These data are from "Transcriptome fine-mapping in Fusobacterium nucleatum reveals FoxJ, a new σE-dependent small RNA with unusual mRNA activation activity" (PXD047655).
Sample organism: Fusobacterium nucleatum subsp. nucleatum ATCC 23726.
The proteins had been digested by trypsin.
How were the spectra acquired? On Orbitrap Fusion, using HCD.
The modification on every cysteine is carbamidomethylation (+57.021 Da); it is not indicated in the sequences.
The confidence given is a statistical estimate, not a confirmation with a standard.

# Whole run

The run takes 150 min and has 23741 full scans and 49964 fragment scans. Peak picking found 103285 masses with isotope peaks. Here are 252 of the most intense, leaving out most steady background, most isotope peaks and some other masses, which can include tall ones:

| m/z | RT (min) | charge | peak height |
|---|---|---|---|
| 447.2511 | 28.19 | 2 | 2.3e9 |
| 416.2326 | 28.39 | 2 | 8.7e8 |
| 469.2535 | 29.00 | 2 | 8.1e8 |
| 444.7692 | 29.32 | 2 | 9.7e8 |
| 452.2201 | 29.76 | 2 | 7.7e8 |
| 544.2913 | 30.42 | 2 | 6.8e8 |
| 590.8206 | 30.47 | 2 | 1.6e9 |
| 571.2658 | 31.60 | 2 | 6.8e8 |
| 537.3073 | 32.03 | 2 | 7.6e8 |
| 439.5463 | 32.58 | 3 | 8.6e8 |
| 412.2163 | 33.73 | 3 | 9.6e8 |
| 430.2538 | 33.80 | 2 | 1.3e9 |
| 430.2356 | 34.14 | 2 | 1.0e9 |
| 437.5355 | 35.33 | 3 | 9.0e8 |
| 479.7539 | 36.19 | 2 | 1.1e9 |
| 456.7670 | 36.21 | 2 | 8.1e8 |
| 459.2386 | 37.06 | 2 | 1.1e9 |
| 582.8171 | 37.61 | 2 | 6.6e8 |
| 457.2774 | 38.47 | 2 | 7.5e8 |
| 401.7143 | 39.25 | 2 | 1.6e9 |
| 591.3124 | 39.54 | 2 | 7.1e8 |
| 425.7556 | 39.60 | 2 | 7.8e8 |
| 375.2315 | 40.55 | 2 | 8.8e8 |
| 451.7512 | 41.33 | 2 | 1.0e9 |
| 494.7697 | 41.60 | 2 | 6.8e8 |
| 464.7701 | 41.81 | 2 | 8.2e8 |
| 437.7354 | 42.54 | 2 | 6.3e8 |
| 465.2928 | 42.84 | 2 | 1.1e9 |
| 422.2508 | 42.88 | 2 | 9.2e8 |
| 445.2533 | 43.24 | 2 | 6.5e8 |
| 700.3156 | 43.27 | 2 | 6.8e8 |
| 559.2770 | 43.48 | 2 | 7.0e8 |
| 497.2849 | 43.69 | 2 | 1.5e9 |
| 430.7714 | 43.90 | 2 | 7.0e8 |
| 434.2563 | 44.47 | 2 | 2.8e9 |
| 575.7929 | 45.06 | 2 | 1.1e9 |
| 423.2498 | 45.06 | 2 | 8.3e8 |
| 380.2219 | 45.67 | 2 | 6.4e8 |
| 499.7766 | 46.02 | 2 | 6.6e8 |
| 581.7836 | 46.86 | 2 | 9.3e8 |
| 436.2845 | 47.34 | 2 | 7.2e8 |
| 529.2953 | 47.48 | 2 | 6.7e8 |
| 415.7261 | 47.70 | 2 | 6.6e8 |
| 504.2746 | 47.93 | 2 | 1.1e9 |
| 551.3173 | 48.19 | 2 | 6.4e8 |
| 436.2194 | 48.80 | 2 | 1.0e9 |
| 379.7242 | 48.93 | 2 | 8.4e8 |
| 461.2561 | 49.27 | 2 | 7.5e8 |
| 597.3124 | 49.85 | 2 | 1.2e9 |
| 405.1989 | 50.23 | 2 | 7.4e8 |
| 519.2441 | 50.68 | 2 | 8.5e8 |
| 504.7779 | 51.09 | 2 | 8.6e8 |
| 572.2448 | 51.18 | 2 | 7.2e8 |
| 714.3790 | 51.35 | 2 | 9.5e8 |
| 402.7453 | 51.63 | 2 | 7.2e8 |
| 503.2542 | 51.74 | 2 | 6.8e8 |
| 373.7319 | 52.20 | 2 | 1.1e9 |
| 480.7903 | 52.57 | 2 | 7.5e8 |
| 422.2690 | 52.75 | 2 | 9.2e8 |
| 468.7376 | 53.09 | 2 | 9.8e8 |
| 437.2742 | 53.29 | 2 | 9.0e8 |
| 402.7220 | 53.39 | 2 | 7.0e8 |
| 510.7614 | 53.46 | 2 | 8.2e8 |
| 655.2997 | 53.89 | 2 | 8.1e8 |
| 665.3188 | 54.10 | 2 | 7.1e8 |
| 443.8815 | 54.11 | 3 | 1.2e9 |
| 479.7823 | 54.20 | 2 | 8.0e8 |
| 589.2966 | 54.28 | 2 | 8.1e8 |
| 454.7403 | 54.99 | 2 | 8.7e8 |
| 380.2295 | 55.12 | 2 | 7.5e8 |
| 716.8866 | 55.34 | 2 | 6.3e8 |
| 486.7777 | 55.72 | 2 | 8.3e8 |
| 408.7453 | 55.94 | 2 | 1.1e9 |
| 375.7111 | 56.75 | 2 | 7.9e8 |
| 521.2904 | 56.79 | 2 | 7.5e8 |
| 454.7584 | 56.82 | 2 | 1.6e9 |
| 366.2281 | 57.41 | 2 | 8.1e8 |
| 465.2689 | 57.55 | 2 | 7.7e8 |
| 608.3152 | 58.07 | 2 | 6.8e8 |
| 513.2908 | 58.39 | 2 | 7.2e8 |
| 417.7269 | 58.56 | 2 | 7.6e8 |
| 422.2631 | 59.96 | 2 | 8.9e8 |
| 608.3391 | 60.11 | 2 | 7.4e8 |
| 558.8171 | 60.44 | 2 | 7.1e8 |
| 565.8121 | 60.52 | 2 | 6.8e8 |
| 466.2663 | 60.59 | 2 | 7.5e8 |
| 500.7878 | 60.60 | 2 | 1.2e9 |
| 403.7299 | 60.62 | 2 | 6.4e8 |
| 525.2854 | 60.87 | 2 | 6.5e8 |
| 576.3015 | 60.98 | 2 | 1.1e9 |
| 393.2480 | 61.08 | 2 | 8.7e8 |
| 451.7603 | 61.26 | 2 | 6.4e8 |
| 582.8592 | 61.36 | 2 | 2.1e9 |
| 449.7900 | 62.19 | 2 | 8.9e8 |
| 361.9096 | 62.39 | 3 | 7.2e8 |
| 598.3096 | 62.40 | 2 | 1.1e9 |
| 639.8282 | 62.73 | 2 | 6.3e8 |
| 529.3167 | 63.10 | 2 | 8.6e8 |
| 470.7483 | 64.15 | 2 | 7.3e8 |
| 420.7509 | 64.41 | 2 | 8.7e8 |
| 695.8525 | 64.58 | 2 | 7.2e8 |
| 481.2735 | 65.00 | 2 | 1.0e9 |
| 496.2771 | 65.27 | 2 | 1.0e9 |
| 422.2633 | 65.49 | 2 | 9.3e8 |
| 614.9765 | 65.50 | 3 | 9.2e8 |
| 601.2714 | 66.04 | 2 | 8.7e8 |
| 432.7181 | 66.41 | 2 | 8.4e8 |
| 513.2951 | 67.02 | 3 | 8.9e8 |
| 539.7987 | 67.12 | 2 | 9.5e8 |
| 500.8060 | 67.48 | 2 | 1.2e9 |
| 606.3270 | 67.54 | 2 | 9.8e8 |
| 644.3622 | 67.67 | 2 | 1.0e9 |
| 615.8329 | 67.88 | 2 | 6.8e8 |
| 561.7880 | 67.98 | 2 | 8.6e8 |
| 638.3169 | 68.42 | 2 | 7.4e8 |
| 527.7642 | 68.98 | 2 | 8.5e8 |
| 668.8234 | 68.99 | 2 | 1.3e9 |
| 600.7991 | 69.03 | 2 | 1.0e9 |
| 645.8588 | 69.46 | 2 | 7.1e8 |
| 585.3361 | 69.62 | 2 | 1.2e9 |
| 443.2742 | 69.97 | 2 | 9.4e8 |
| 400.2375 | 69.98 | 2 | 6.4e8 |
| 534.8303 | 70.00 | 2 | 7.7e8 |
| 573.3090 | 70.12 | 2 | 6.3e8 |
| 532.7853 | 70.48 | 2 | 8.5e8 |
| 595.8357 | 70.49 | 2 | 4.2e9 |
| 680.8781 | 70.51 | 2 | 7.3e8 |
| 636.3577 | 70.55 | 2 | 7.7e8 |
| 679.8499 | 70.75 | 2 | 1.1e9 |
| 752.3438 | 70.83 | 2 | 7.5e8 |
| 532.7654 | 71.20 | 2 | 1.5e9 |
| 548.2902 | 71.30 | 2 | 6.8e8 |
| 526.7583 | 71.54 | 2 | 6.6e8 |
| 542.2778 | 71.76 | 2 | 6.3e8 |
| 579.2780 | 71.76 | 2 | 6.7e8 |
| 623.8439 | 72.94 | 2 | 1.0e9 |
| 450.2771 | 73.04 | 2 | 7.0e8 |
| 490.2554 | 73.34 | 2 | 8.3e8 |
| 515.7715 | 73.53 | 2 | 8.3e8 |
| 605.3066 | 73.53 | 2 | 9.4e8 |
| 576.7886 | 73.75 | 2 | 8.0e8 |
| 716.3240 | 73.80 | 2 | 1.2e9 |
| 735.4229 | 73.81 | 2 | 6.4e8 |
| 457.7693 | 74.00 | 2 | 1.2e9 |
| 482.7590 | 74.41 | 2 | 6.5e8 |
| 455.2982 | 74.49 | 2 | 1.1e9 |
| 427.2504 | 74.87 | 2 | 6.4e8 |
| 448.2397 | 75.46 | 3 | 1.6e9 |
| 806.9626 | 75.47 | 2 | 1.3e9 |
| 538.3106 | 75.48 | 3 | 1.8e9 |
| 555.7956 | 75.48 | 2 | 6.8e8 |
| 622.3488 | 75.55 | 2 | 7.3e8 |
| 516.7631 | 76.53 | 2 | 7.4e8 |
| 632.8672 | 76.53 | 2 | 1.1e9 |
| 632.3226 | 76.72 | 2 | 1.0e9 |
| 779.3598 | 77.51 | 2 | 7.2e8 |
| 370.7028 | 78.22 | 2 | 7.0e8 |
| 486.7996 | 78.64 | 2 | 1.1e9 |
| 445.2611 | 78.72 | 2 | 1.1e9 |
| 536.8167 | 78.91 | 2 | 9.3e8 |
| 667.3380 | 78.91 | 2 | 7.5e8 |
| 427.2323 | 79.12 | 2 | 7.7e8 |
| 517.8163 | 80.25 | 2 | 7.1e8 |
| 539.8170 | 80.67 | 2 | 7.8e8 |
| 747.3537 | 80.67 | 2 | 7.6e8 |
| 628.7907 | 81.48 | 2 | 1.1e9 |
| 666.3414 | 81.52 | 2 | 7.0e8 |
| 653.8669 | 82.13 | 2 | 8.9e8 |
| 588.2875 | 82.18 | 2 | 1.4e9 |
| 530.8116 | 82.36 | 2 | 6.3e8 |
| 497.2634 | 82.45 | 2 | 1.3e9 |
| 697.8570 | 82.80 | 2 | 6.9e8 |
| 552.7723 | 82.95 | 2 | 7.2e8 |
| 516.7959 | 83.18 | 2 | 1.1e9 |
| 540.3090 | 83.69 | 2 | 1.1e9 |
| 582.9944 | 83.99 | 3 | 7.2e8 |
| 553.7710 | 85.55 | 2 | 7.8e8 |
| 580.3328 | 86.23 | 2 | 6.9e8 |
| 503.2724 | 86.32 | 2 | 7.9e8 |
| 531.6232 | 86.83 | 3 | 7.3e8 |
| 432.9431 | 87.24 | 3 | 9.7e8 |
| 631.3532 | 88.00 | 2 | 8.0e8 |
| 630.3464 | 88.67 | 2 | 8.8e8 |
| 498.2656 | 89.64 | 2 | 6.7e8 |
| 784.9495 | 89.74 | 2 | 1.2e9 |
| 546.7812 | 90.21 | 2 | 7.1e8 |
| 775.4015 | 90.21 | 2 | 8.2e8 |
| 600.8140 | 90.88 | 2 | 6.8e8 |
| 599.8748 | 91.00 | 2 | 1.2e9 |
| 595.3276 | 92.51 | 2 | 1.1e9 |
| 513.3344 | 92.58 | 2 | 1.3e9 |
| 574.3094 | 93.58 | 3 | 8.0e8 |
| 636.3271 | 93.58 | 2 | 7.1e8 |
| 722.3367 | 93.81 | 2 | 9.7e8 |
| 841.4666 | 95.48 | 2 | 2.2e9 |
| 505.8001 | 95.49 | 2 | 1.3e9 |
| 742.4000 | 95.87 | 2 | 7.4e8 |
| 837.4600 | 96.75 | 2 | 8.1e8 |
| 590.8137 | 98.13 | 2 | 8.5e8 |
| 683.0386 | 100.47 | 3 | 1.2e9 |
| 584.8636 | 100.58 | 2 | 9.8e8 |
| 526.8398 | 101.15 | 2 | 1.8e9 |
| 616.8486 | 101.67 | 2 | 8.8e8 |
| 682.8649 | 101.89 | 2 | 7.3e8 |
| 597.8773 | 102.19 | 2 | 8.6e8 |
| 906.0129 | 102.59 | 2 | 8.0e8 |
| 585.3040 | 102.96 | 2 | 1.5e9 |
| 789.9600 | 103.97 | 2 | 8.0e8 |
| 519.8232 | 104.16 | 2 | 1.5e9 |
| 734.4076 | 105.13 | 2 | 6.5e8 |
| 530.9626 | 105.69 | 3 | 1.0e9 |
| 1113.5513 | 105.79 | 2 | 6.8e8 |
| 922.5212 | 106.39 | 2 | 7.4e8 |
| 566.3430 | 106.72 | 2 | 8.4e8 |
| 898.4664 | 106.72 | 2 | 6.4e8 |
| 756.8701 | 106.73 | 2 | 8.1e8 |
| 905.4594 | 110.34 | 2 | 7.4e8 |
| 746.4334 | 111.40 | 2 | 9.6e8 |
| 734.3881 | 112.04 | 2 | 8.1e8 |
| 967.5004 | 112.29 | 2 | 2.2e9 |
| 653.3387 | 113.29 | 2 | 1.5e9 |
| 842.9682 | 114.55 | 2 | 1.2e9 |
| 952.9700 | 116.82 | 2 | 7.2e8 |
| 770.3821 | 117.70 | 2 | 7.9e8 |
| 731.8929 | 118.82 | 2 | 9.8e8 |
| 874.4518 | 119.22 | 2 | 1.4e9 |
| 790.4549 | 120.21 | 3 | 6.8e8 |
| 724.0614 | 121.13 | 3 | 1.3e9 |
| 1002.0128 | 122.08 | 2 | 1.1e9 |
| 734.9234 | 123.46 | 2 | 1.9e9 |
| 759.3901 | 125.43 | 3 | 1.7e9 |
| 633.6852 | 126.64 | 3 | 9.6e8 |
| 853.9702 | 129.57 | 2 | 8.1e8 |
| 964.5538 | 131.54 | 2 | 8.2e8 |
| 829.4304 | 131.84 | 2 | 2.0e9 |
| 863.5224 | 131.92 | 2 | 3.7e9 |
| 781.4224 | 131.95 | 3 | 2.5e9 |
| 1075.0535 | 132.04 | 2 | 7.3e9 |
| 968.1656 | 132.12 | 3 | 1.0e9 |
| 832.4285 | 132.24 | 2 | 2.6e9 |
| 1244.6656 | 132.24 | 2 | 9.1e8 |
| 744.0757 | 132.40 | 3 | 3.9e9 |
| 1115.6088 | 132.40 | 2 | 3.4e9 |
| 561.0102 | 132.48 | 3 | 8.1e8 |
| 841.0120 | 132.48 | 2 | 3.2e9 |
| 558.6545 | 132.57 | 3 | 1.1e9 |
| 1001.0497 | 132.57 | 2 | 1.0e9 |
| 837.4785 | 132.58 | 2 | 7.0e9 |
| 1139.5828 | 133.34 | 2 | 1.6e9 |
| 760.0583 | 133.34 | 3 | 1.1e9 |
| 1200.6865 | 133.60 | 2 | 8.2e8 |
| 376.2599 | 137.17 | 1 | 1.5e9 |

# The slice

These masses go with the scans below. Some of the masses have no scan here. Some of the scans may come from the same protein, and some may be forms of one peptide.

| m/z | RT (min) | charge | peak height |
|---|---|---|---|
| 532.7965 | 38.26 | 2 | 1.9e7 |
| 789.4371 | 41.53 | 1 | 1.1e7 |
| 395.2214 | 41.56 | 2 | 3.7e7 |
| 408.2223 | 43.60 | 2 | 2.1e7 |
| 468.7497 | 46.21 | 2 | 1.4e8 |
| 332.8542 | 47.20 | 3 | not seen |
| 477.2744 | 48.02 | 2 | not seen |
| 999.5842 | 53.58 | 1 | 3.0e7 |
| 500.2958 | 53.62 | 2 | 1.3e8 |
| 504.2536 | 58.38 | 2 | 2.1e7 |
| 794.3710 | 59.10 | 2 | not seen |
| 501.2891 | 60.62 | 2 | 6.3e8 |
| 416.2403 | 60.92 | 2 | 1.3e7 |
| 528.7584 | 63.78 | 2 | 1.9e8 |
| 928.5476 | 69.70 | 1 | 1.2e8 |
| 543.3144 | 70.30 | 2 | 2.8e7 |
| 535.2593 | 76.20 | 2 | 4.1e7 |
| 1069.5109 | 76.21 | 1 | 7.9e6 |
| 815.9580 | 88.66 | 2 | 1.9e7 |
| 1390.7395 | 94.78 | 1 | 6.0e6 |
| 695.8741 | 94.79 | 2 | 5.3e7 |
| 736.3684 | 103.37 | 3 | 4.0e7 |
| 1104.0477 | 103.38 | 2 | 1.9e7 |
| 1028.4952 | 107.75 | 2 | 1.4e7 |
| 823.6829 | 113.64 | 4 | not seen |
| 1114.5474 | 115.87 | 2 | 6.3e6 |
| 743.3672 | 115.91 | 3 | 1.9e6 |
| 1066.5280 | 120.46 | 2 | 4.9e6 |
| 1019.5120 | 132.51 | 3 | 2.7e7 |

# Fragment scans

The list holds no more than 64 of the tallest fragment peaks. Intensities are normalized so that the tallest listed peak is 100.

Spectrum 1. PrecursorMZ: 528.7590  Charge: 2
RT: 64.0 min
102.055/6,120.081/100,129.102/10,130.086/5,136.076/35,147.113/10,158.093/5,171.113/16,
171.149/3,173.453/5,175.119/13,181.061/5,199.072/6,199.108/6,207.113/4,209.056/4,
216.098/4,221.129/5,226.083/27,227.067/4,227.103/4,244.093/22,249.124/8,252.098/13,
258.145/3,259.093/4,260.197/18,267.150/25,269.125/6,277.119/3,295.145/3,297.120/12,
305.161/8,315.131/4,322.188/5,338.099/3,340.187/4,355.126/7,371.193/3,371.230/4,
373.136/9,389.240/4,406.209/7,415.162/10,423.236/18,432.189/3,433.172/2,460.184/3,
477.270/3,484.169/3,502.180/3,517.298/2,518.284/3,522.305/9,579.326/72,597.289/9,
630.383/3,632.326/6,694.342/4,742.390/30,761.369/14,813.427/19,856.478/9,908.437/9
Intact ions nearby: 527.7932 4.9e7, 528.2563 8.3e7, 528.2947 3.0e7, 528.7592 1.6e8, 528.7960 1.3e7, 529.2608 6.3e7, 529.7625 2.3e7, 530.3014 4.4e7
Best candidate: ENAYGVTFR
Posterior probability: 99%
Alternative assignments: none close
Protein: Outer membrane autotransporter barrel domain protein (HMPREF0397_1639, D5REK4)
Peak assignments: 120.081 [immonium F], 579.326 [y5], 136.076 [immonium Y], 742.390 [y6], 226.083 [b2-H2O], 244.093 [b2], 813.427 [y7], 423.236 [y3], 175.119 [y1], 297.120 [b3-H2O], 522.305 [y4], 249.124 [TF internal], 305.161 [y2-NH3], 406.209 [y3-NH3], 102.055 [a1], 322.188 [y2], 221.129 [TF-CO internal], 158.093 [y1-NH3], 315.131 [b3], 227.067 [b2-NH3], 216.098 [a2], 258.145 [GVT internal], 460.184 [b4-H2O]
Probable second peptide in the scan: FFENEELK, charge 2, m/z 528.26; its peaks: 147.113 [y1], 260.197 [y2], 295.145 [b2], 389.240 [y3], 518.284 [y4], 632.326 [y5], 761.369 [y6], 908.437 [y7]

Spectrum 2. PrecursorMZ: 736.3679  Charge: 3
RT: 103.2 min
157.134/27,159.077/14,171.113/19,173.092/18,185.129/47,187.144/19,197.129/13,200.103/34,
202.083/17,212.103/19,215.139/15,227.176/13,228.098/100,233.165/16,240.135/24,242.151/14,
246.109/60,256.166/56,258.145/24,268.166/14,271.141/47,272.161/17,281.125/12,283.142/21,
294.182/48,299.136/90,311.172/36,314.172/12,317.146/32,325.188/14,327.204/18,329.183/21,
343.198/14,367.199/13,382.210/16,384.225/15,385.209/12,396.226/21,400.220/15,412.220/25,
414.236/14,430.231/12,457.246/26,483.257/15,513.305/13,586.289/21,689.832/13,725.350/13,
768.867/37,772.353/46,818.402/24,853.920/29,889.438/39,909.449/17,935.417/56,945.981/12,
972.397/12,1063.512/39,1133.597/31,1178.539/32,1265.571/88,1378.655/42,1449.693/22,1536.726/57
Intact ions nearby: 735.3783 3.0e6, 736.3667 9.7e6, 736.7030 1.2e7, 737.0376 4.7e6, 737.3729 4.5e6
Best candidate: SGTALAAVSALSDKYGEEYFK
Posterior probability: 99%
Alternative assignments: none close
Protein: ABC transporter, solute-binding protein (HMPREF0397_0121, D5RA86)
Peak assignments: 228.098 [b3-H2O], 299.136 [b4-H2O], 1265.571 [y10], 246.109 [b3], 1536.726 [y13], 935.417 [y7], 256.166 [ALA internal], 294.182 [y2], 185.129 [AL internal], 772.353 [y6], 1378.655 [y11], 889.438 [y16²⁺], 1063.512 [y8], 768.867 [y13²⁺], 1178.539 [y9], 317.146 [b4], 853.920 [y15²⁺], 157.134 [AL-CO internal], 457.246 [y3], 412.220 [b5-H2O], 240.135 [AVS-H2O internal], 258.145 [AVS internal], 818.402 [y14²⁺], 1449.693 [y12], 586.289 [y4], 329.183 [AAVS internal], 171.113 [AV internal], 173.092 [TA internal], 327.204 [ALAA internal], 272.161 [SAL internal], 483.257 [b6-H2O], 242.151 [AAV internal], 343.198 [GTAL internal], 159.077 [GT internal], 725.350 [y12²⁺], 689.832 [y11²⁺], 430.231 [b5], 945.981 [y17²⁺]

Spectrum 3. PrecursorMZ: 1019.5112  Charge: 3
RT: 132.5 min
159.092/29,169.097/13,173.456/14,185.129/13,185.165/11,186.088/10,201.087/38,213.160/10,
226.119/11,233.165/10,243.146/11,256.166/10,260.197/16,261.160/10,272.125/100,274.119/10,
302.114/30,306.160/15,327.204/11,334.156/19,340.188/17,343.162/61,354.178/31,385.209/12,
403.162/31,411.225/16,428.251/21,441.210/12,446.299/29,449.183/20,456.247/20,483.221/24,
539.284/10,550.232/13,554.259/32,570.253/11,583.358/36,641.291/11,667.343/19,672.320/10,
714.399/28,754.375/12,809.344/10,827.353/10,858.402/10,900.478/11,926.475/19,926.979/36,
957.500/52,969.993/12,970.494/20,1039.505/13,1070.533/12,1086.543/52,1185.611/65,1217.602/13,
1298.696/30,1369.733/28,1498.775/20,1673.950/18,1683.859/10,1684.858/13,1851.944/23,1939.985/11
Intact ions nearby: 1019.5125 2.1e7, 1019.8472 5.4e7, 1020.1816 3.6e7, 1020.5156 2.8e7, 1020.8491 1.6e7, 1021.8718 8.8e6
Best candidate: AAEALTDWFLSPAGQEAIVEGWMHSVLK
Posterior probability: 98%
Alternative assignments: none close
Protein: ABC transporter, solute-binding protein (HMPREF0397_0121, D5RA86)
Peak assignments: 272.125 [b3], 1185.611 [y10], 343.162 [b4], 957.500 [y8], 1086.543 [y9], 201.087 [AE internal], 583.358 [y5], 926.979 [y17²⁺ M+1], 554.259 [PAGQEA internal], 354.178 [PAGQ internal], 403.162 [TDW internal], 302.114 [DW internal], 1298.696 [y11], 159.092 [immonium W], 446.299 [y4], 714.399 [y6], 1369.733 [y12], 483.221 [PAGQE internal], 1851.944 [y17], 428.251 [a5], 449.183 [DWF internal], 970.494 [y18²⁺ M+1], 456.247 [b5], 1498.775 [y13], 926.475 [y17²⁺], 334.156 [WF internal], 260.197 [y2], 306.160 [WF-CO internal], 169.097 [PA internal], 550.232 [TDWF internal], 185.129 [AL internal], 1684.858 [y15 M+1], 969.993 [y18²⁺], 385.209 [AEAL internal], 900.478 [y7], 226.119 [PAG internal], 185.165 [IV-CO internal], 186.088 [GQ internal], 261.160 [FL internal], 233.165 [FL-CO internal], 1683.859 [y15], 858.402 [b8], 274.119 [DW-CO internal], 672.320 [b7], 213.160 [IV internal], 539.284 [b6-H2O]

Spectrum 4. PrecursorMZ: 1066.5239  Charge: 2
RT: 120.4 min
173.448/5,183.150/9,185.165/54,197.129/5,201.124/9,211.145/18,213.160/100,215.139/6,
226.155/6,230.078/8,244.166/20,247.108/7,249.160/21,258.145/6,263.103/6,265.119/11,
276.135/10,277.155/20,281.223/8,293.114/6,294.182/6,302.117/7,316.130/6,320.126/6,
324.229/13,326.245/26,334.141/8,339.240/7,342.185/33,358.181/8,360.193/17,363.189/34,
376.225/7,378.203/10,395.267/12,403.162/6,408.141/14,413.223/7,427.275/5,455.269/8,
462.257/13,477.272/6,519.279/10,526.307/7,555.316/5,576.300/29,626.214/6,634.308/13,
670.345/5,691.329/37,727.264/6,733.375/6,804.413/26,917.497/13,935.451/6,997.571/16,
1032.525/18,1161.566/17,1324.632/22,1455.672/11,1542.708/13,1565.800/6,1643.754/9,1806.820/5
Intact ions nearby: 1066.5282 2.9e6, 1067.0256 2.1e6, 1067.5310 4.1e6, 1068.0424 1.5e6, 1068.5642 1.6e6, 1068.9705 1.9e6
Best candidate: IVIYTSMYEDIIDNVSEK
Posterior probability: 99%
Alternative assignments: none close
Protein: ABC transporter, solute-binding protein (HMPREF0397_0121, D5RA86)
Peak assignments: 213.160 [b2], 185.165 [a2], 691.329 [y6], 363.189 [y3], 576.300 [y5], 804.413 [y7], 326.245 [b3], 1324.632 [y11], 249.160 [IY-CO internal], 277.155 [IY internal], 1032.525 [y9], 1161.566 [y10], 360.193 [IYT-H2O internal], 408.141 [YED internal], 462.257 [y4], 917.497 [y8], 1542.708 [y13], 1455.672 [y12], 265.119 [YT internal], 378.203 [IYT internal], 1643.754 [y14], 230.078 [DN internal], 247.108 [YT-H2O internal], 376.225 [VIY internal], 302.117 [TSM-H2O internal], 477.272 [VIYT internal], 293.114 [YE internal], 320.126 [TSM internal], 258.145 [y2-H2O], 1806.820 [y15]

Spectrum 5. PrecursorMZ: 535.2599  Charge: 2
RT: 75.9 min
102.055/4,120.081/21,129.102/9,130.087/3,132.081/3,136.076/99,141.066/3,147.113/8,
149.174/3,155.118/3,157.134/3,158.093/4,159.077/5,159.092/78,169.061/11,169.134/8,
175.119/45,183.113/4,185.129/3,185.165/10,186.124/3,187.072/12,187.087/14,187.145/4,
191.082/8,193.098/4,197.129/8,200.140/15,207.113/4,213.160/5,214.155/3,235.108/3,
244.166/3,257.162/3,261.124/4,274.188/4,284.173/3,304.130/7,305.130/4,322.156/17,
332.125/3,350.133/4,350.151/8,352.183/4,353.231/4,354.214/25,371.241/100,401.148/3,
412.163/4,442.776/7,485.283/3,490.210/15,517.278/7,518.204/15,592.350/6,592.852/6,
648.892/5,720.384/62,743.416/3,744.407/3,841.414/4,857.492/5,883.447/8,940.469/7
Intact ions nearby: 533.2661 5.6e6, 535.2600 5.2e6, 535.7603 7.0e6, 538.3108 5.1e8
Best candidate: EGYWYPVR
Posterior probability: 99%
Alternative assignments: none close
Protein: ABC transporter, solute-binding protein (HMPREF0397_0121, D5RA86)
Peak assignments: 371.241 [y3], 136.076 [immonium Y], 159.092 [immonium W], 720.384 [y5], 175.119 [y1], 354.214 [y3-NH3], 322.156 [YW-CO internal], 518.204 [b4-H2O], 187.072 [b2], 169.061 [b2-H2O], 350.151 [YW internal], 883.447 [y6], 169.134 [PV-CO internal], 197.129 [PV internal], 940.469 [y7], 517.278 [y4-NH3], 159.077 [a2], 274.188 [y2], 352.183 [y5-NH3²⁺], 102.055 [a1], 350.133 [b3], 353.231 [y3-H2O], 261.124 [YP internal], 158.093 [y1-NH3], 257.162 [y2-NH3], 332.125 [b3-H2O]

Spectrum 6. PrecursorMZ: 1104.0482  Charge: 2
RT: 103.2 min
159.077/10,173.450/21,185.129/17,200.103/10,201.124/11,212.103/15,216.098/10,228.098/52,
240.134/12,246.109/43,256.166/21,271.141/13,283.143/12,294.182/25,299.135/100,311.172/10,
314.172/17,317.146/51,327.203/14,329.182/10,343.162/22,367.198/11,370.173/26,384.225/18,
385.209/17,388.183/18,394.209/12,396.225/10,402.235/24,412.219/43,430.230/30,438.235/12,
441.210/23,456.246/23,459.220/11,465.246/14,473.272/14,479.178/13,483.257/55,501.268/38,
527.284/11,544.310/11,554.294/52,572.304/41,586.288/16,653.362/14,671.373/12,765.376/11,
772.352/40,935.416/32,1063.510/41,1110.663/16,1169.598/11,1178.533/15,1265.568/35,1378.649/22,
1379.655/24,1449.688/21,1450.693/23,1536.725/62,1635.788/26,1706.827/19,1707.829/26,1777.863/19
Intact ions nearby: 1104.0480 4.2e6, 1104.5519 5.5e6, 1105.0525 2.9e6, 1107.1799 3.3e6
Same neutral mass as scan 2, in a different charge state and at about the same time. Shared peaks include that scan's y6, y7, y8, y9, y10, y11, y12 and y13.
Best candidate: SGTALAAVSALSDKYGEEYFK
Posterior probability: 99%
Alternative assignments: none close
Protein: ABC transporter, solute-binding protein (HMPREF0397_0121, D5RA86)
Peak assignments: 299.135 [b4-H2O], 1536.725 [y13], 483.257 [b6-H2O], 554.294 [b7-H2O], 228.098 [b3-H2O], 317.146 [b4], 412.219 [b5-H2O], 246.109 [b3], 1063.510 [y8], 572.304 [b7], 772.352 [y6], 501.268 [b6], 1265.568 [y10], 935.416 [y7], 430.230 [b5], 1635.788 [y14], 1707.829 [y15 M+1], 294.182 [y2], 1379.655 [y11 M+1], 402.235 [a5], 1450.693 [y12 M+1], 1378.649 [y11], 256.166 [ALA internal], 1449.688 [y12], 1706.827 [y15], 1777.863 [y16], 185.129 [AL internal], 586.288 [y4], 1178.533 [y9], 327.203 [ALAA internal], 653.362 [b8-H2O], 473.272 [a6], 479.178 [YGEE internal], 671.373 [b8], 544.310 [a7], 201.124 [LS internal], 329.182 [AAVS internal], 159.077 [GT internal]

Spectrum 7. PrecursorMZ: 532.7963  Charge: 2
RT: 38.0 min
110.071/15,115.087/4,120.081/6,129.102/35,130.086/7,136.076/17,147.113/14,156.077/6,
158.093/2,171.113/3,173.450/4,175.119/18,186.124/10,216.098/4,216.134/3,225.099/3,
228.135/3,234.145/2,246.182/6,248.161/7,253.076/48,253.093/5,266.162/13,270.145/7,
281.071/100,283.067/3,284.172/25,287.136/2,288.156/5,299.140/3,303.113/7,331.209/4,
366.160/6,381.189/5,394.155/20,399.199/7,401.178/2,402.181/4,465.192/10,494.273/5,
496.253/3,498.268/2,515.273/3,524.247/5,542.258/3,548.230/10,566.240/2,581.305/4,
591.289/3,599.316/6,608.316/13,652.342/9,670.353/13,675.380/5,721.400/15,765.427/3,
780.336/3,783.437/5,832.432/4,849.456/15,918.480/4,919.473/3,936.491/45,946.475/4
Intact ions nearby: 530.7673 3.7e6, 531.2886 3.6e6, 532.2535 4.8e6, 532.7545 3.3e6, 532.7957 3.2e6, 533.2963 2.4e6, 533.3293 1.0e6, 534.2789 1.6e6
Best candidate: KSQLNYGVR
Posterior probability: 99%
Alternative assignments: none close
Protein: Outer membrane autotransporter barrel domain protein (HMPREF0397_1639, D5REK4)
Peak assignments: 936.491 [y8], 175.119 [y1], 136.076 [immonium Y], 849.456 [y7], 721.400 [y6], 608.316 [y5], 494.273 [y4], 331.209 [y3], 918.480 [y8-H2O], 832.432 [y7-NH3], 216.134 [b2], 591.289 [y5-NH3], 919.473 [y8-NH3], 158.093 [y1-NH3]

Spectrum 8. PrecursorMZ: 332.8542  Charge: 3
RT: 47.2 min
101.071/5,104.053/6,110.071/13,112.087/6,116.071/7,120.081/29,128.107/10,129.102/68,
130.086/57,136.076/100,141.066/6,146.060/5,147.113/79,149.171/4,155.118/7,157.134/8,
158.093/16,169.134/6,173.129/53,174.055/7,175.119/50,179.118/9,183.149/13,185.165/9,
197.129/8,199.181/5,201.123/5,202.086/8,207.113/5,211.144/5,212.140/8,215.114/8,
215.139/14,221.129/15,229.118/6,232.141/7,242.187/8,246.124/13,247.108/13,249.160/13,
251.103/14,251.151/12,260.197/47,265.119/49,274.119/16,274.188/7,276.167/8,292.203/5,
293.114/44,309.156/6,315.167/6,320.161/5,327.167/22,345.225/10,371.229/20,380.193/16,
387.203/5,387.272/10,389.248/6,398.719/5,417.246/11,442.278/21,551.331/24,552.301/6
Best candidate: no reliable match

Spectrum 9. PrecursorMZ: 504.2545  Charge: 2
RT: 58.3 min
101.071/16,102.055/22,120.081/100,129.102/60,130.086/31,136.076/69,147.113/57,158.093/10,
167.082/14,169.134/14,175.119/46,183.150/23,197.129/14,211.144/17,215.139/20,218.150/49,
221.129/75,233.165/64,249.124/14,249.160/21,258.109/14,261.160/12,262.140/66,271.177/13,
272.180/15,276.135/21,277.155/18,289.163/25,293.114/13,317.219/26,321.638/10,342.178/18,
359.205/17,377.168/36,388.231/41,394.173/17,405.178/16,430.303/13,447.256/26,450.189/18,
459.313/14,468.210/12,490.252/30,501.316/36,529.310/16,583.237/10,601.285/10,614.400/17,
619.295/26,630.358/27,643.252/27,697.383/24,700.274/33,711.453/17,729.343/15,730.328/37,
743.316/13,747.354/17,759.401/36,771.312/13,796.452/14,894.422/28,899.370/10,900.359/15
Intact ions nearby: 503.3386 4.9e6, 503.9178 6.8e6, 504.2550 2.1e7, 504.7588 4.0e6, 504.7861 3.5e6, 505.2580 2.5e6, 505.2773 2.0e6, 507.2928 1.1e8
Best candidate: IFQELDDK
Posterior probability: 99%
Alternative assignments: none close
Protein: HD domain-containing protein (HMPREF0397_0541, D5RBF6)
Peak assignments: 120.081 [immonium F], 262.140 [y2], 233.165 [a2], 129.102 [y1-H2O], 147.113 [y1], 730.328 [y6-NH3], 377.168 [y3], 130.086 [y1-NH3], 490.252 [y4], 894.422 [y7], 619.295 [y5], 102.055 [immonium E], 747.354 [y6], 101.071 [immonium Q], 405.178 [FQE internal], 729.343 [b6-NH3], 261.160 [b2], 601.285 [y5-H2O]

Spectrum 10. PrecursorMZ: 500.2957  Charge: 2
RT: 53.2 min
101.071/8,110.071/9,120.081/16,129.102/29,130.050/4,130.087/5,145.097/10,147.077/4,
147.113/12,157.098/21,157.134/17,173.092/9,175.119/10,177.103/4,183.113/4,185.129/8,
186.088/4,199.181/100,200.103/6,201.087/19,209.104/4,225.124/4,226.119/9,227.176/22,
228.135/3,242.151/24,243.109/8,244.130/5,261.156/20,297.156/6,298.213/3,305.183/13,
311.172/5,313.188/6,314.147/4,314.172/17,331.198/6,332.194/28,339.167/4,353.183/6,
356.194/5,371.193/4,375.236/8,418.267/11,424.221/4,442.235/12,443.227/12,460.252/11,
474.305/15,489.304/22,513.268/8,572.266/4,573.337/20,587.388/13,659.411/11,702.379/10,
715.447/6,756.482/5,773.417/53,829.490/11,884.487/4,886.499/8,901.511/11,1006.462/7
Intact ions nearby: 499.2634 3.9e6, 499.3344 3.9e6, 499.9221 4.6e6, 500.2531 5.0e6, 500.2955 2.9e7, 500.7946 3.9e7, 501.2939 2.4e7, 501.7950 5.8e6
Best candidate: IIAELQANK
Posterior probability: 99%
Alternative assignments: none close
Protein: ABC transporter, solute-binding protein (HMPREF0397_0121, D5RA86)
Peak assignments: 199.181 [a2], 773.417 [y7], 129.102 [y1-H2O], 332.194 [y3], 242.151 [LQ internal], 227.176 [b2], 261.156 [y2], 573.337 [y5], 201.087 [AE internal], 157.134 [IA-CO internal], 314.172 [IAE internal], 443.227 [y4-NH3], 147.113 [y1], 460.252 [y4], 702.379 [y6], 173.092 [AE-CO internal], 185.129 [IA internal], 886.499 [y8], 101.071 [immonium Q], 313.188 [LQA internal], 353.183 [ELQ-H2O internal], 200.103 [QA internal], 130.087 [y1-NH3], 244.130 [y2-NH3], 314.147 [QAN internal], 371.193 [ELQ internal], 186.088 [AN internal], 298.213 [b3]
Probable second peptide in the scan: VGANGIALGTK, charge 2, m/z 500.79; its peaks: 157.098 [b2], 228.135 [b3], 305.183 [y3], 418.267 [y4], 489.304 [y5], 659.411 [y7], 901.511 [y10]

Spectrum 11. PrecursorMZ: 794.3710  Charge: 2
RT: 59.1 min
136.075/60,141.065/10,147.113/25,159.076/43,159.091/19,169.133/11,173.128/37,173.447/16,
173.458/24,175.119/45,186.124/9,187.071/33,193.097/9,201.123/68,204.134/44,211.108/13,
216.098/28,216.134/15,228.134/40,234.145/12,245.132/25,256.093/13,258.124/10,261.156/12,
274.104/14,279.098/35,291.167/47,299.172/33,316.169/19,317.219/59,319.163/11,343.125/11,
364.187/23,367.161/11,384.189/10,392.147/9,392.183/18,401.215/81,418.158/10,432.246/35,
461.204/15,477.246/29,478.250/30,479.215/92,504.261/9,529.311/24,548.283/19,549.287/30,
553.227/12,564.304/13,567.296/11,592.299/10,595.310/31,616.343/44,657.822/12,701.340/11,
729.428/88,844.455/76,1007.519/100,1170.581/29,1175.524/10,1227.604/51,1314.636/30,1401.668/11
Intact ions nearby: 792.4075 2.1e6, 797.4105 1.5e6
Best candidate: N[+0.9840]ASSGYYDLSKPER
Posterior probability: 95%
Alternative assignments: none close
Protein: Outer membrane autotransporter barrel domain protein (HMPREF0397_1639, D5REK4)
Peak assignments: 1007.519 [y8], 479.215 [YDLS internal], 729.428 [y6], 401.215 [y3], 844.455 [y7], 201.123 [LS internal], 136.075 [immonium Y], 1227.604 [y10], 175.119 [y1], 616.343 [y5], 159.076 [a2], 173.128 [LS-CO internal], 279.098 [YD internal], 187.071 [b2], 1314.636 [y11], 1170.581 [y9], 529.311 [y4], 392.183 [YDL internal], 216.134 [SK internal], 274.104 [b3], 256.093 [b3-H2O], 657.822 [y11²⁺], 701.340 [y12²⁺], 1401.668 [y12], 343.125 [b4-H2O], 384.189 [y3-NH3], 418.158 [b5], 504.261 [y8²⁺]

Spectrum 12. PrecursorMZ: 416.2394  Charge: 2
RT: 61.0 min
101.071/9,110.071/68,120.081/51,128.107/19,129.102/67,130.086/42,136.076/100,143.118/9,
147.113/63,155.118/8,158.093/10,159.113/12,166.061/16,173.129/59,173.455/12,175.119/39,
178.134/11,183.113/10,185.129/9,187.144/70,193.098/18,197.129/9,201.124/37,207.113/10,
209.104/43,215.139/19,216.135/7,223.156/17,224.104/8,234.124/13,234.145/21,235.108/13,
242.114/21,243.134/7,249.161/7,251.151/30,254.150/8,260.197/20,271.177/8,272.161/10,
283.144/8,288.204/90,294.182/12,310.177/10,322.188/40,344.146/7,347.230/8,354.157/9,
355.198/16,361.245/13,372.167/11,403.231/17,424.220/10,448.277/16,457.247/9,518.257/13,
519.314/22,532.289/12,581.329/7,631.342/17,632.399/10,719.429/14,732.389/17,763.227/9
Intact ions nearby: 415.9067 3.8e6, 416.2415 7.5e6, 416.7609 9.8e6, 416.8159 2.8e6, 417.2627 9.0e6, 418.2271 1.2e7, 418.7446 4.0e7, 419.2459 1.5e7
Best candidate: LHAYLSK
Posterior probability: 95%
Alternative assignments: none close
Protein: ABC transporter, solute-binding protein (HMPREF0397_0121, D5RA86)
Peak assignments: 136.076 [immonium Y], 110.071 [immonium H], 129.102 [y1-H2O], 147.113 [y1], 130.086 [y1-NH3], 322.188 [b3], 251.151 [b2], 234.145 [y2], 223.156 [a2], 234.124 [b4-H2O²⁺], 372.167 [HAY internal], 347.230 [y3], 581.329 [y5], 216.135 [y2-H2O]

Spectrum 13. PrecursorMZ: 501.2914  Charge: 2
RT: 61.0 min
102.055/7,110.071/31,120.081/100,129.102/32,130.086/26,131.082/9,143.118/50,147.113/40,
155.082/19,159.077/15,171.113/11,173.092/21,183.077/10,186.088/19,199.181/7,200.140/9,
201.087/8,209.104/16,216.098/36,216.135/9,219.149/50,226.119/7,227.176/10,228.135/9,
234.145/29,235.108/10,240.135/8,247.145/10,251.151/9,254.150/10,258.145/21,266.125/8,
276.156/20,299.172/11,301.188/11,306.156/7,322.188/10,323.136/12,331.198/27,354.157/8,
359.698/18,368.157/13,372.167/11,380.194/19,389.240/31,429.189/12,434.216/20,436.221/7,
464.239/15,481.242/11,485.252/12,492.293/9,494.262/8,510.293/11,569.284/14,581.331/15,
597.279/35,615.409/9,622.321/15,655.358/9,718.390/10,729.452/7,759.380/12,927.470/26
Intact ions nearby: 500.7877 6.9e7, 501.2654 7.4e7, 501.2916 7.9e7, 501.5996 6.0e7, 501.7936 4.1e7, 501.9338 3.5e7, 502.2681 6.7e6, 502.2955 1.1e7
Against scan 12, this peptide measures about 170.10 Da heavier. The peaks in common include that scan's y1, y2 and y5. Shifted by that mass: scan 12's b3 to 492.293 (b5 here).
Best candidate: GILHAYLSK
Posterior probability: 99%
Alternative assignments: none close
Protein: ABC transporter, solute-binding protein (HMPREF0397_0121, D5RA86)
Peak assignments: 143.118 [a2], 147.113 [y1], 129.102 [y1-H2O], 110.071 [immonium H], 234.145 [y2], 130.086 [y1-NH3], 359.698 [y6²⁺], 581.331 [y5], 485.252 [LHAY internal], 171.113 [b2], 372.167 [HAY internal], 510.293 [y4], 718.390 [y6], 322.188 [LHA internal], 492.293 [b5], 655.358 [b6], 216.135 [y2-H2O]
Probable second peptide in the scan: VFSAGIPAHGAYPSK, charge 3, m/z 501.27; its peaks: 247.145 [b2], 331.198 [y3], 494.262 [y4], 622.321 [y6], 759.380 [y7], 927.470 [y9]

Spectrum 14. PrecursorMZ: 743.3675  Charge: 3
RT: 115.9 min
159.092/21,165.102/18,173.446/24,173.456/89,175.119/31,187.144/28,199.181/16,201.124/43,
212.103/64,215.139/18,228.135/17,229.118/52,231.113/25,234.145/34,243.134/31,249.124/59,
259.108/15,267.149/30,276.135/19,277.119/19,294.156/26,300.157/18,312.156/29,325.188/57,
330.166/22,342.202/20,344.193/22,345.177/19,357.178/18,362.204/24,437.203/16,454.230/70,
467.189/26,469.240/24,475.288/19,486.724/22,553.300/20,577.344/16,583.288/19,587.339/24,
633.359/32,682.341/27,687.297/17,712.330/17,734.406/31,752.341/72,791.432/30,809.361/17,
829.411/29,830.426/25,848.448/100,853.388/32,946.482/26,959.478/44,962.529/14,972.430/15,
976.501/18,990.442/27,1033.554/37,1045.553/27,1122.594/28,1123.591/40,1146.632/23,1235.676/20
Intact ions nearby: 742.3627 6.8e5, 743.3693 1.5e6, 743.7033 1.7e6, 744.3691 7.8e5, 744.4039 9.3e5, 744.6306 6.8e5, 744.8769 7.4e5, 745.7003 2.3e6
Best candidate: EFPNLEVEFFQGGTGTLQSK
Posterior probability: 99%
Alternative assignments: none close
Protein: ABC transporter, solute-binding protein (HMPREF0397_0121, D5RA86)
Peak assignments: 848.448 [y9], 454.230 [PNLE internal], 249.124 [a2], 325.188 [PNL internal], 959.478 [y10-NH3], 1123.591 [y11], 234.145 [y2], 633.359 [y6], 734.406 [y7], 791.432 [y8], 829.411 [b7], 682.341 [PNLEVE internal], 362.204 [y3], 344.193 [y3-H2O], 342.202 [LEV internal], 553.300 [PNLEV internal], 475.288 [y4], 583.288 [b5-H2O], 277.119 [b2], 345.177 [y3-NH3], 976.501 [y10], 357.178 [NLE internal], 712.330 [b6-H2O], 259.108 [b2-H2O]

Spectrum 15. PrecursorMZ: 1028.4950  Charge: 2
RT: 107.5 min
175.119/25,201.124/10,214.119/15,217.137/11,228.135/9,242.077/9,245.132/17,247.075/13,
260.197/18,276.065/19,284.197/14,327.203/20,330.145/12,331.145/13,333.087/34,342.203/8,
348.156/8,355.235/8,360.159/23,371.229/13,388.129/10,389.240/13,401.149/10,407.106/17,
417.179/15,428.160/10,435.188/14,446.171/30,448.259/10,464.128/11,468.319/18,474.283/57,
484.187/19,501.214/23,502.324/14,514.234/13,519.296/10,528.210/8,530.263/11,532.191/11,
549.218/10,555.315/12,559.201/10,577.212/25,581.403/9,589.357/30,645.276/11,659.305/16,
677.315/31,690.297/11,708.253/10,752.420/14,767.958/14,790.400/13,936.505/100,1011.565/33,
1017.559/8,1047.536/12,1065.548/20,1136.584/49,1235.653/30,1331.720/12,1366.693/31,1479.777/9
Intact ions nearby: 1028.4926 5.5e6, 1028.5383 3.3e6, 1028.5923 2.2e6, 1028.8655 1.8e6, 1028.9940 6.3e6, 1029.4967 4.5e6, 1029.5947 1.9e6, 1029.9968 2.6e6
Best candidate: LGCDMLMVAEPSYSLELK
Posterior probability: 99%
Alternative assignments: none close
Protein: ABC transporter, solute-binding protein (HMPREF0397_0121, D5RA86)
Peak assignments: 936.505 [y8], 1136.584 [y10], 333.087 [GCD internal], 677.315 [PSYSLE internal], 1366.693 [y12], 1235.653 [y11], 446.171 [b4], 589.357 [y5], 577.212 [b5], 360.159 [DML internal], 1065.548 [y9], 260.197 [y2], 407.106 [CDM internal], 502.324 [y4], 752.420 [y6], 435.188 [PSYS internal], 331.145 [b3], 389.240 [y3], 371.229 [y3-H2O], 1047.536 [y9-H2O], 330.145 [PSY-H2O internal], 464.128 [GCDM internal], 690.297 [b6], 549.218 [a5], 428.160 [b4-H2O], 559.201 [b5-H2O], 1479.777 [y13], 348.156 [PSY internal]

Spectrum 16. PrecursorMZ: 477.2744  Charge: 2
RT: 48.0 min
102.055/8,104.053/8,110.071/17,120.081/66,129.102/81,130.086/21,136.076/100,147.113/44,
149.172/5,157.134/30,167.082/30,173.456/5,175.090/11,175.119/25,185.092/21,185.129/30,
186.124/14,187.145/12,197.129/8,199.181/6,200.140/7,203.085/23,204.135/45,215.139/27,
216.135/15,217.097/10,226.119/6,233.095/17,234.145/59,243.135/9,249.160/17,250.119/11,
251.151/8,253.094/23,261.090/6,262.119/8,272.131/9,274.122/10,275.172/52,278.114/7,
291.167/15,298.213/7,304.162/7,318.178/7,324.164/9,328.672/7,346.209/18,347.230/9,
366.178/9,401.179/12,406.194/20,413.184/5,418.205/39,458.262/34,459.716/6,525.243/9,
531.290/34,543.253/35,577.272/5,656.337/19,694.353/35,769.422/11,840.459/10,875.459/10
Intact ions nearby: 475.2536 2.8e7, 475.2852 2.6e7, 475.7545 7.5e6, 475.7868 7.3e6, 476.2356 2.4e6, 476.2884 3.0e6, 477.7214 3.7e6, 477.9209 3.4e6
Best candidate: LALLHDSGK
Posterior probability: 99%
Alternative assignments: none close
Protein: HD domain-containing protein (HMPREF0397_0541, D5RBF6)
Peak assignments: 129.102 [y1-H2O], 204.135 [y2], 147.113 [y1], 543.253 [y5], 185.129 [b2], 157.134 [a2], 130.086 [y1-NH3], 406.194 [y4], 656.337 [y6], 110.071 [immonium H], 291.167 [y3], 186.124 [y2-H2O], 769.422 [y7], 840.459 [y8], 272.131 [y5²⁺], 366.178 [LHD internal], 525.243 [y5-H2O], 298.213 [b3], 328.672 [y6²⁺]

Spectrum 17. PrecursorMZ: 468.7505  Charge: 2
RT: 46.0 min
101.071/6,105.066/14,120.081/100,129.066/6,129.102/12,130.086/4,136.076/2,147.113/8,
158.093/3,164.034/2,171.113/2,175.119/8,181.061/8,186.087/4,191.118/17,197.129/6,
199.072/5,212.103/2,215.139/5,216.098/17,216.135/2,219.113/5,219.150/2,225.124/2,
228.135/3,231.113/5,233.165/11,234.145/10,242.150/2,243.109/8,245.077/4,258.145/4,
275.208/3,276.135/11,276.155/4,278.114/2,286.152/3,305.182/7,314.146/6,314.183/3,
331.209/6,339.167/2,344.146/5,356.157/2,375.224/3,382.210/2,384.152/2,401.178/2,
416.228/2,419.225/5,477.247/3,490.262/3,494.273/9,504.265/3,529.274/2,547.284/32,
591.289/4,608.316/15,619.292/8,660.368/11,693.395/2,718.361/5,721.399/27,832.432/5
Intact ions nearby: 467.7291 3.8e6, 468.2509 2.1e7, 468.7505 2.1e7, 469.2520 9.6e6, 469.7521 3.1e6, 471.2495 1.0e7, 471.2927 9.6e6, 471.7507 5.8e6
Relative to scan 7, this peptide measures about 128.09 Da lighter. The peaks in common include that scan's y1, y3, y4, y5 and y6.
Best candidate: SQLNYGVR
Posterior probability: 99%
Alternative assignments: none close
Protein: Outer membrane autotransporter barrel domain protein (HMPREF0397_1639, D5REK4)
Peak assignments: 721.399 [y6], 216.098 [b2], 608.316 [y5], 494.273 [y4], 175.119 [y1], 331.209 [y3], 101.071 [immonium Q], 832.432 [y7-NH3], 199.072 [b2-NH3], 591.289 [y5-NH3], 158.093 [y1-NH3], 314.183 [y3-NH3], 477.247 [y4-NH3], 136.076 [immonium Y]

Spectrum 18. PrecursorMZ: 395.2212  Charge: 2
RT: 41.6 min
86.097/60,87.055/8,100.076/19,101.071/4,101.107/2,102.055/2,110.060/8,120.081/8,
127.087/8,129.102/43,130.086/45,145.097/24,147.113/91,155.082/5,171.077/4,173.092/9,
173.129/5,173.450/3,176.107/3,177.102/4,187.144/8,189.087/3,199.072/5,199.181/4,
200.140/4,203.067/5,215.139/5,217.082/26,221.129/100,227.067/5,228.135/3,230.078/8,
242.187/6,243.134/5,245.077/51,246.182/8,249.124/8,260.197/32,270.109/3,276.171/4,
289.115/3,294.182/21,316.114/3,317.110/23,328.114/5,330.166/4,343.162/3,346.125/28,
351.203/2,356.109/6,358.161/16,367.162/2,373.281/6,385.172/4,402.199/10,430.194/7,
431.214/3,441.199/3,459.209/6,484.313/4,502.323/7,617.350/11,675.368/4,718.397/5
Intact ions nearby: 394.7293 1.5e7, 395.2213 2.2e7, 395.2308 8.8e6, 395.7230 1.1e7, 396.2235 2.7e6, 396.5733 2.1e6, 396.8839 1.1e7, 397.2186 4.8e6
Best candidate: ATDEILK
Posterior probability: 98%
Alternative assignments: none close
Protein: ABC transporter, solute-binding protein (HMPREF0397_0121, D5RA86)
Peak assignments: 147.113 [y1], 86.097 [immonium L/I], 130.086 [y1-NH3], 129.102 [y1-H2O], 260.197 [y2], 346.125 [TDE internal], 145.097 [a2], 358.161 [DEI internal], 617.350 [y5], 173.092 [b2], 502.323 [y4], 373.281 [y3], 242.187 [y2-H2O], 459.209 [TDEI internal], 155.082 [b2-H2O], 718.397 [y6], 328.114 [TDE-H2O internal], 484.313 [y4-H2O], 270.109 [b3-H2O], 102.055 [immonium E], 101.107 [immonium K]

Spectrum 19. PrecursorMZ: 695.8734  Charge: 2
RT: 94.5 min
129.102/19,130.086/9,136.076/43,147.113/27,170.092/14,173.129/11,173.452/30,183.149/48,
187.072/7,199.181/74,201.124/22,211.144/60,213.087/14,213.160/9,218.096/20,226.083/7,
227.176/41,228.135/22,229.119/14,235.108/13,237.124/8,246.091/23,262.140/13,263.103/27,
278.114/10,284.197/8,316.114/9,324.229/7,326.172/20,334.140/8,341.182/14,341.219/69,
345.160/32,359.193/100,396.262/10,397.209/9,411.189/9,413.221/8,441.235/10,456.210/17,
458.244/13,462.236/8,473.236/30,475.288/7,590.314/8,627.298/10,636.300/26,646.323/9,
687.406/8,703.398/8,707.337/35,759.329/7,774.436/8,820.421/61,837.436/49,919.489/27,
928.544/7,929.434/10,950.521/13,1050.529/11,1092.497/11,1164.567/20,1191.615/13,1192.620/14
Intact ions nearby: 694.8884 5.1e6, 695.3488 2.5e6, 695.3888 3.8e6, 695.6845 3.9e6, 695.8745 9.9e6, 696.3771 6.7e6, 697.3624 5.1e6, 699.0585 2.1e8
Best candidate: LLNMVLAYNPDK
Posterior probability: 99%
Alternative assignments: none close
Protein: ABC transporter, solute-binding protein (HMPREF0397_0121, D5RA86)
Peak assignments: 359.193 [y3], 199.181 [a2], 341.219 [b3], 820.421 [y7], 136.076 [immonium Y], 227.176 [b2], 707.337 [y6], 345.160 [NMV internal], 473.236 [y4], 147.113 [y1], 919.489 [y8], 636.300 [y5], 246.091 [NM internal], 228.135 [LN internal], 218.096 [NM-CO internal], 1164.567 [y10], 129.102 [y1-H2O], 456.210 [y4-NH3], 341.182 [y3-H2O], 213.087 [PD internal], 235.108 [AY internal], 262.140 [y2], 458.244 [LNMV internal], 1050.529 [y9], 278.114 [YN internal], 213.160 [VL internal], 130.086 [y1-NH3], 284.197 [VLA internal], 462.236 [LAYN internal]
Probable second peptide in the scan: IDPIIPITEYSK, charge 2, m/z 694.89; its peaks: 229.119 [b2], 326.172 [b3], 397.209 [y3], 627.298 [y5], 837.436 [y7], 950.521 [y8]

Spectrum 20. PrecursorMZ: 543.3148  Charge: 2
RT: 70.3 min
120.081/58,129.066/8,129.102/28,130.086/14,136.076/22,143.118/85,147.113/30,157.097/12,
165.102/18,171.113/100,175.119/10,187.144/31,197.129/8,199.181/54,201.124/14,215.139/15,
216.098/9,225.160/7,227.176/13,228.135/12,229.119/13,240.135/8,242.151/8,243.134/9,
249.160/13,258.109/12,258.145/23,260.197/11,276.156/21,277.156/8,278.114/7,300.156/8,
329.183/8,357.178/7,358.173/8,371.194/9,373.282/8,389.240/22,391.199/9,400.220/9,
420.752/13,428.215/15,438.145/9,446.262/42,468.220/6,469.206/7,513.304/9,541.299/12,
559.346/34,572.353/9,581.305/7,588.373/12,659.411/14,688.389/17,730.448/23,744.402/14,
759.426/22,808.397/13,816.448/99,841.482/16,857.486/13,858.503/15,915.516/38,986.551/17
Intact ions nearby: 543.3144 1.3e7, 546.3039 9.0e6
Best candidate: VAVGAELGLEK
Posterior probability: 99%
Alternative assignments: none close
Protein: Outer membrane autotransporter barrel domain protein (HMPREF0397_1639, D5REK4)
Peak assignments: 171.113 [b2], 816.448 [y8], 143.118 [a2], 446.262 [y4], 915.516 [y9], 559.346 [y5], 147.113 [y1], 129.102 [y1-H2O], 258.145 [y2-H2O], 389.240 [y3], 759.426 [y7], 276.156 [y2], 986.551 [y10], 688.389 [y6], 215.139 [EL-CO internal], 130.086 [y1-NH3], 228.135 [AVG internal], 258.109 [GAE internal], 157.097 [VG internal], 371.194 [GAEL internal], 243.134 [EL internal], 300.156 [ELG internal], 129.066 [GA internal], 357.178 [VGAE internal]

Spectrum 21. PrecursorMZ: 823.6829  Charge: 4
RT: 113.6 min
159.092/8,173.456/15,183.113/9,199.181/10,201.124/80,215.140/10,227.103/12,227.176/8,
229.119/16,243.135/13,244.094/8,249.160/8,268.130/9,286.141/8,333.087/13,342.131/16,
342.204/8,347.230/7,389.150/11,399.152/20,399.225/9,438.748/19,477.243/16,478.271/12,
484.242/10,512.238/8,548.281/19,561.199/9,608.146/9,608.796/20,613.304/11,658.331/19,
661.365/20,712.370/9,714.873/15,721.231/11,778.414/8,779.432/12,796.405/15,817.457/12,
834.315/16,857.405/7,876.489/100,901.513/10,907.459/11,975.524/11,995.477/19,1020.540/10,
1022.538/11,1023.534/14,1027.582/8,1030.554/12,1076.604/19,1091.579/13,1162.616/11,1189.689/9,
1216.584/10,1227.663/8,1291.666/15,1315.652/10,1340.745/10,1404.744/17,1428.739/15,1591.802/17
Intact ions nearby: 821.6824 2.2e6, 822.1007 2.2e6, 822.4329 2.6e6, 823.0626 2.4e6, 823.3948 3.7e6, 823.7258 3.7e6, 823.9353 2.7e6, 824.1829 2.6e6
Best candidate: KREEENSTLEVIYPEDGIISIPSTIMTVK
Posterior probability: 90%
Alternative assignments: none close
Protein: ABC transporter, solute-binding protein (HMPREF0397_0121, D5RA86)
Peak assignments: 876.489 [y8], 608.796 [b10²⁺], 399.152 [PEDG internal], 658.331 [b11²⁺], 1076.604 [y10], 438.748 [y8²⁺], 995.477 [b17²⁺], 1591.802 [b13], 342.131 [PED internal], 796.405 [b13²⁺], 714.873 [b12²⁺], 1428.739 [b12], 1291.666 [b23-H2O²⁺], 779.432 [y7], 478.271 [y4], 1216.584 [b10], 1315.652 [b11], 399.225 [DGII internal], 1189.689 [y11], 286.141 [DGI internal], 512.238 [PEDGI internal], 342.204 [LEV internal], 347.230 [y3]

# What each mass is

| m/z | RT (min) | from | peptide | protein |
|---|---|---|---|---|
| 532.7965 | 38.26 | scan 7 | KSQLNYGVR | Outer membrane autotransporter barrel domain protein (D5REK4) |
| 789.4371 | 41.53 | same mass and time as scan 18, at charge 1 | ATDEILK | ABC transporter, solute-binding protein (D5RA86) |
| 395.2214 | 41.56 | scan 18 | ATDEILK | ABC transporter, solute-binding protein (D5RA86) |
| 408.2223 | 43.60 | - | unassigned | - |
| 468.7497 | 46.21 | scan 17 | SQLNYGVR | Outer membrane autotransporter barrel domain protein (D5REK4) |
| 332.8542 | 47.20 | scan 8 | unassigned | - |
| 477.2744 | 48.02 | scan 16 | LALLHDSGK | HD domain-containing protein (D5RBF6) |
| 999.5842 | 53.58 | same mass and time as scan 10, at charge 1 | IIAELQANK | ABC transporter, solute-binding protein (D5RA86) |
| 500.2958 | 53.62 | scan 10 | IIAELQANK | ABC transporter, solute-binding protein (D5RA86) |
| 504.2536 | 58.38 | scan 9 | IFQELDDK | HD domain-containing protein (D5RBF6) |
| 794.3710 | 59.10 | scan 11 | N[+0.9840]ASSGYYDLSKPER | Outer membrane autotransporter barrel domain protein (D5REK4) |
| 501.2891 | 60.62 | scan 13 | GILHAYLSK | ABC transporter, solute-binding protein (D5RA86) |
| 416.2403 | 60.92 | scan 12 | LHAYLSK | ABC transporter, solute-binding protein (D5RA86) |
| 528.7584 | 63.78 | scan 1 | ENAYGVTFR | Outer membrane autotransporter barrel domain protein (D5REK4) |
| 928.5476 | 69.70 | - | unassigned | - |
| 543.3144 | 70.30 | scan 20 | VAVGAELGLEK | Outer membrane autotransporter barrel domain protein (D5REK4) |
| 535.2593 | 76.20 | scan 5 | EGYWYPVR | ABC transporter, solute-binding protein (D5RA86) |
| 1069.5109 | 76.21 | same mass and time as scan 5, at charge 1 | EGYWYPVR | ABC transporter, solute-binding protein (D5RA86) |
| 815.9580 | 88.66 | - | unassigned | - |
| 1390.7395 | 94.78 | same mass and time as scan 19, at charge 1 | LLNMVLAYNPDK | ABC transporter, solute-binding protein (D5RA86) |
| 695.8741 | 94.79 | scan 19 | LLNMVLAYNPDK | ABC transporter, solute-binding protein (D5RA86) |
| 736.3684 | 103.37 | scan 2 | SGTALAAVSALSDKYGEEYFK | ABC transporter, solute-binding protein (D5RA86) |
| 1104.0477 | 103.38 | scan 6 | SGTALAAVSALSDKYGEEYFK | ABC transporter, solute-binding protein (D5RA86) |
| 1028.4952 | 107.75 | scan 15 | LGCDMLMVAEPSYSLELK | ABC transporter, solute-binding protein (D5RA86) |
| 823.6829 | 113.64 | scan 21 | KREEENSTLEVIYPEDGIISIPSTIMTVK | ABC transporter, solute-binding protein (D5RA86) |
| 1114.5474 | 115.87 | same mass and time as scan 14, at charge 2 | EFPNLEVEFFQGGTGTLQSK | ABC transporter, solute-binding protein (D5RA86) |
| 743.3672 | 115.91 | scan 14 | EFPNLEVEFFQGGTGTLQSK | ABC transporter, solute-binding protein (D5RA86) |
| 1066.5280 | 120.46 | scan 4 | IVIYTSMYEDIIDNVSEK | ABC transporter, solute-binding protein (D5RA86) |
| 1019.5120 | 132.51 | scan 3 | AAEALTDWFLSPAGQEAIVEGWMHSVLK | ABC transporter, solute-binding protein (D5RA86) |

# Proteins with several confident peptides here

- Scans 1, 7, 11, 17 and 20: 5 peptides of Outer membrane autotransporter barrel domain protein (HMPREF0397_1639, D5REK4). These scans cover residues 3403-3416, 3421-3440 and 3448-3456 of its 3461 residues.
- Scans 2, 3, 4, 5, 6, 10, 12, 13, 14, 15, 18, 19 and 21: 12 peptides of ABC transporter, solute-binding protein (HMPREF0397_0121, D5RA86). These scans cover residues 43-60, 64-110, 113-121, 133-152, 183-203, 240-268, 279-306 and 317-323 of its 352 residues.
- Scans 9 and 16: 2 peptides of HD domain-containing protein (HMPREF0397_0541, D5RBF6). These scans cover residues 76-84 and 139-146 of its 146 residues.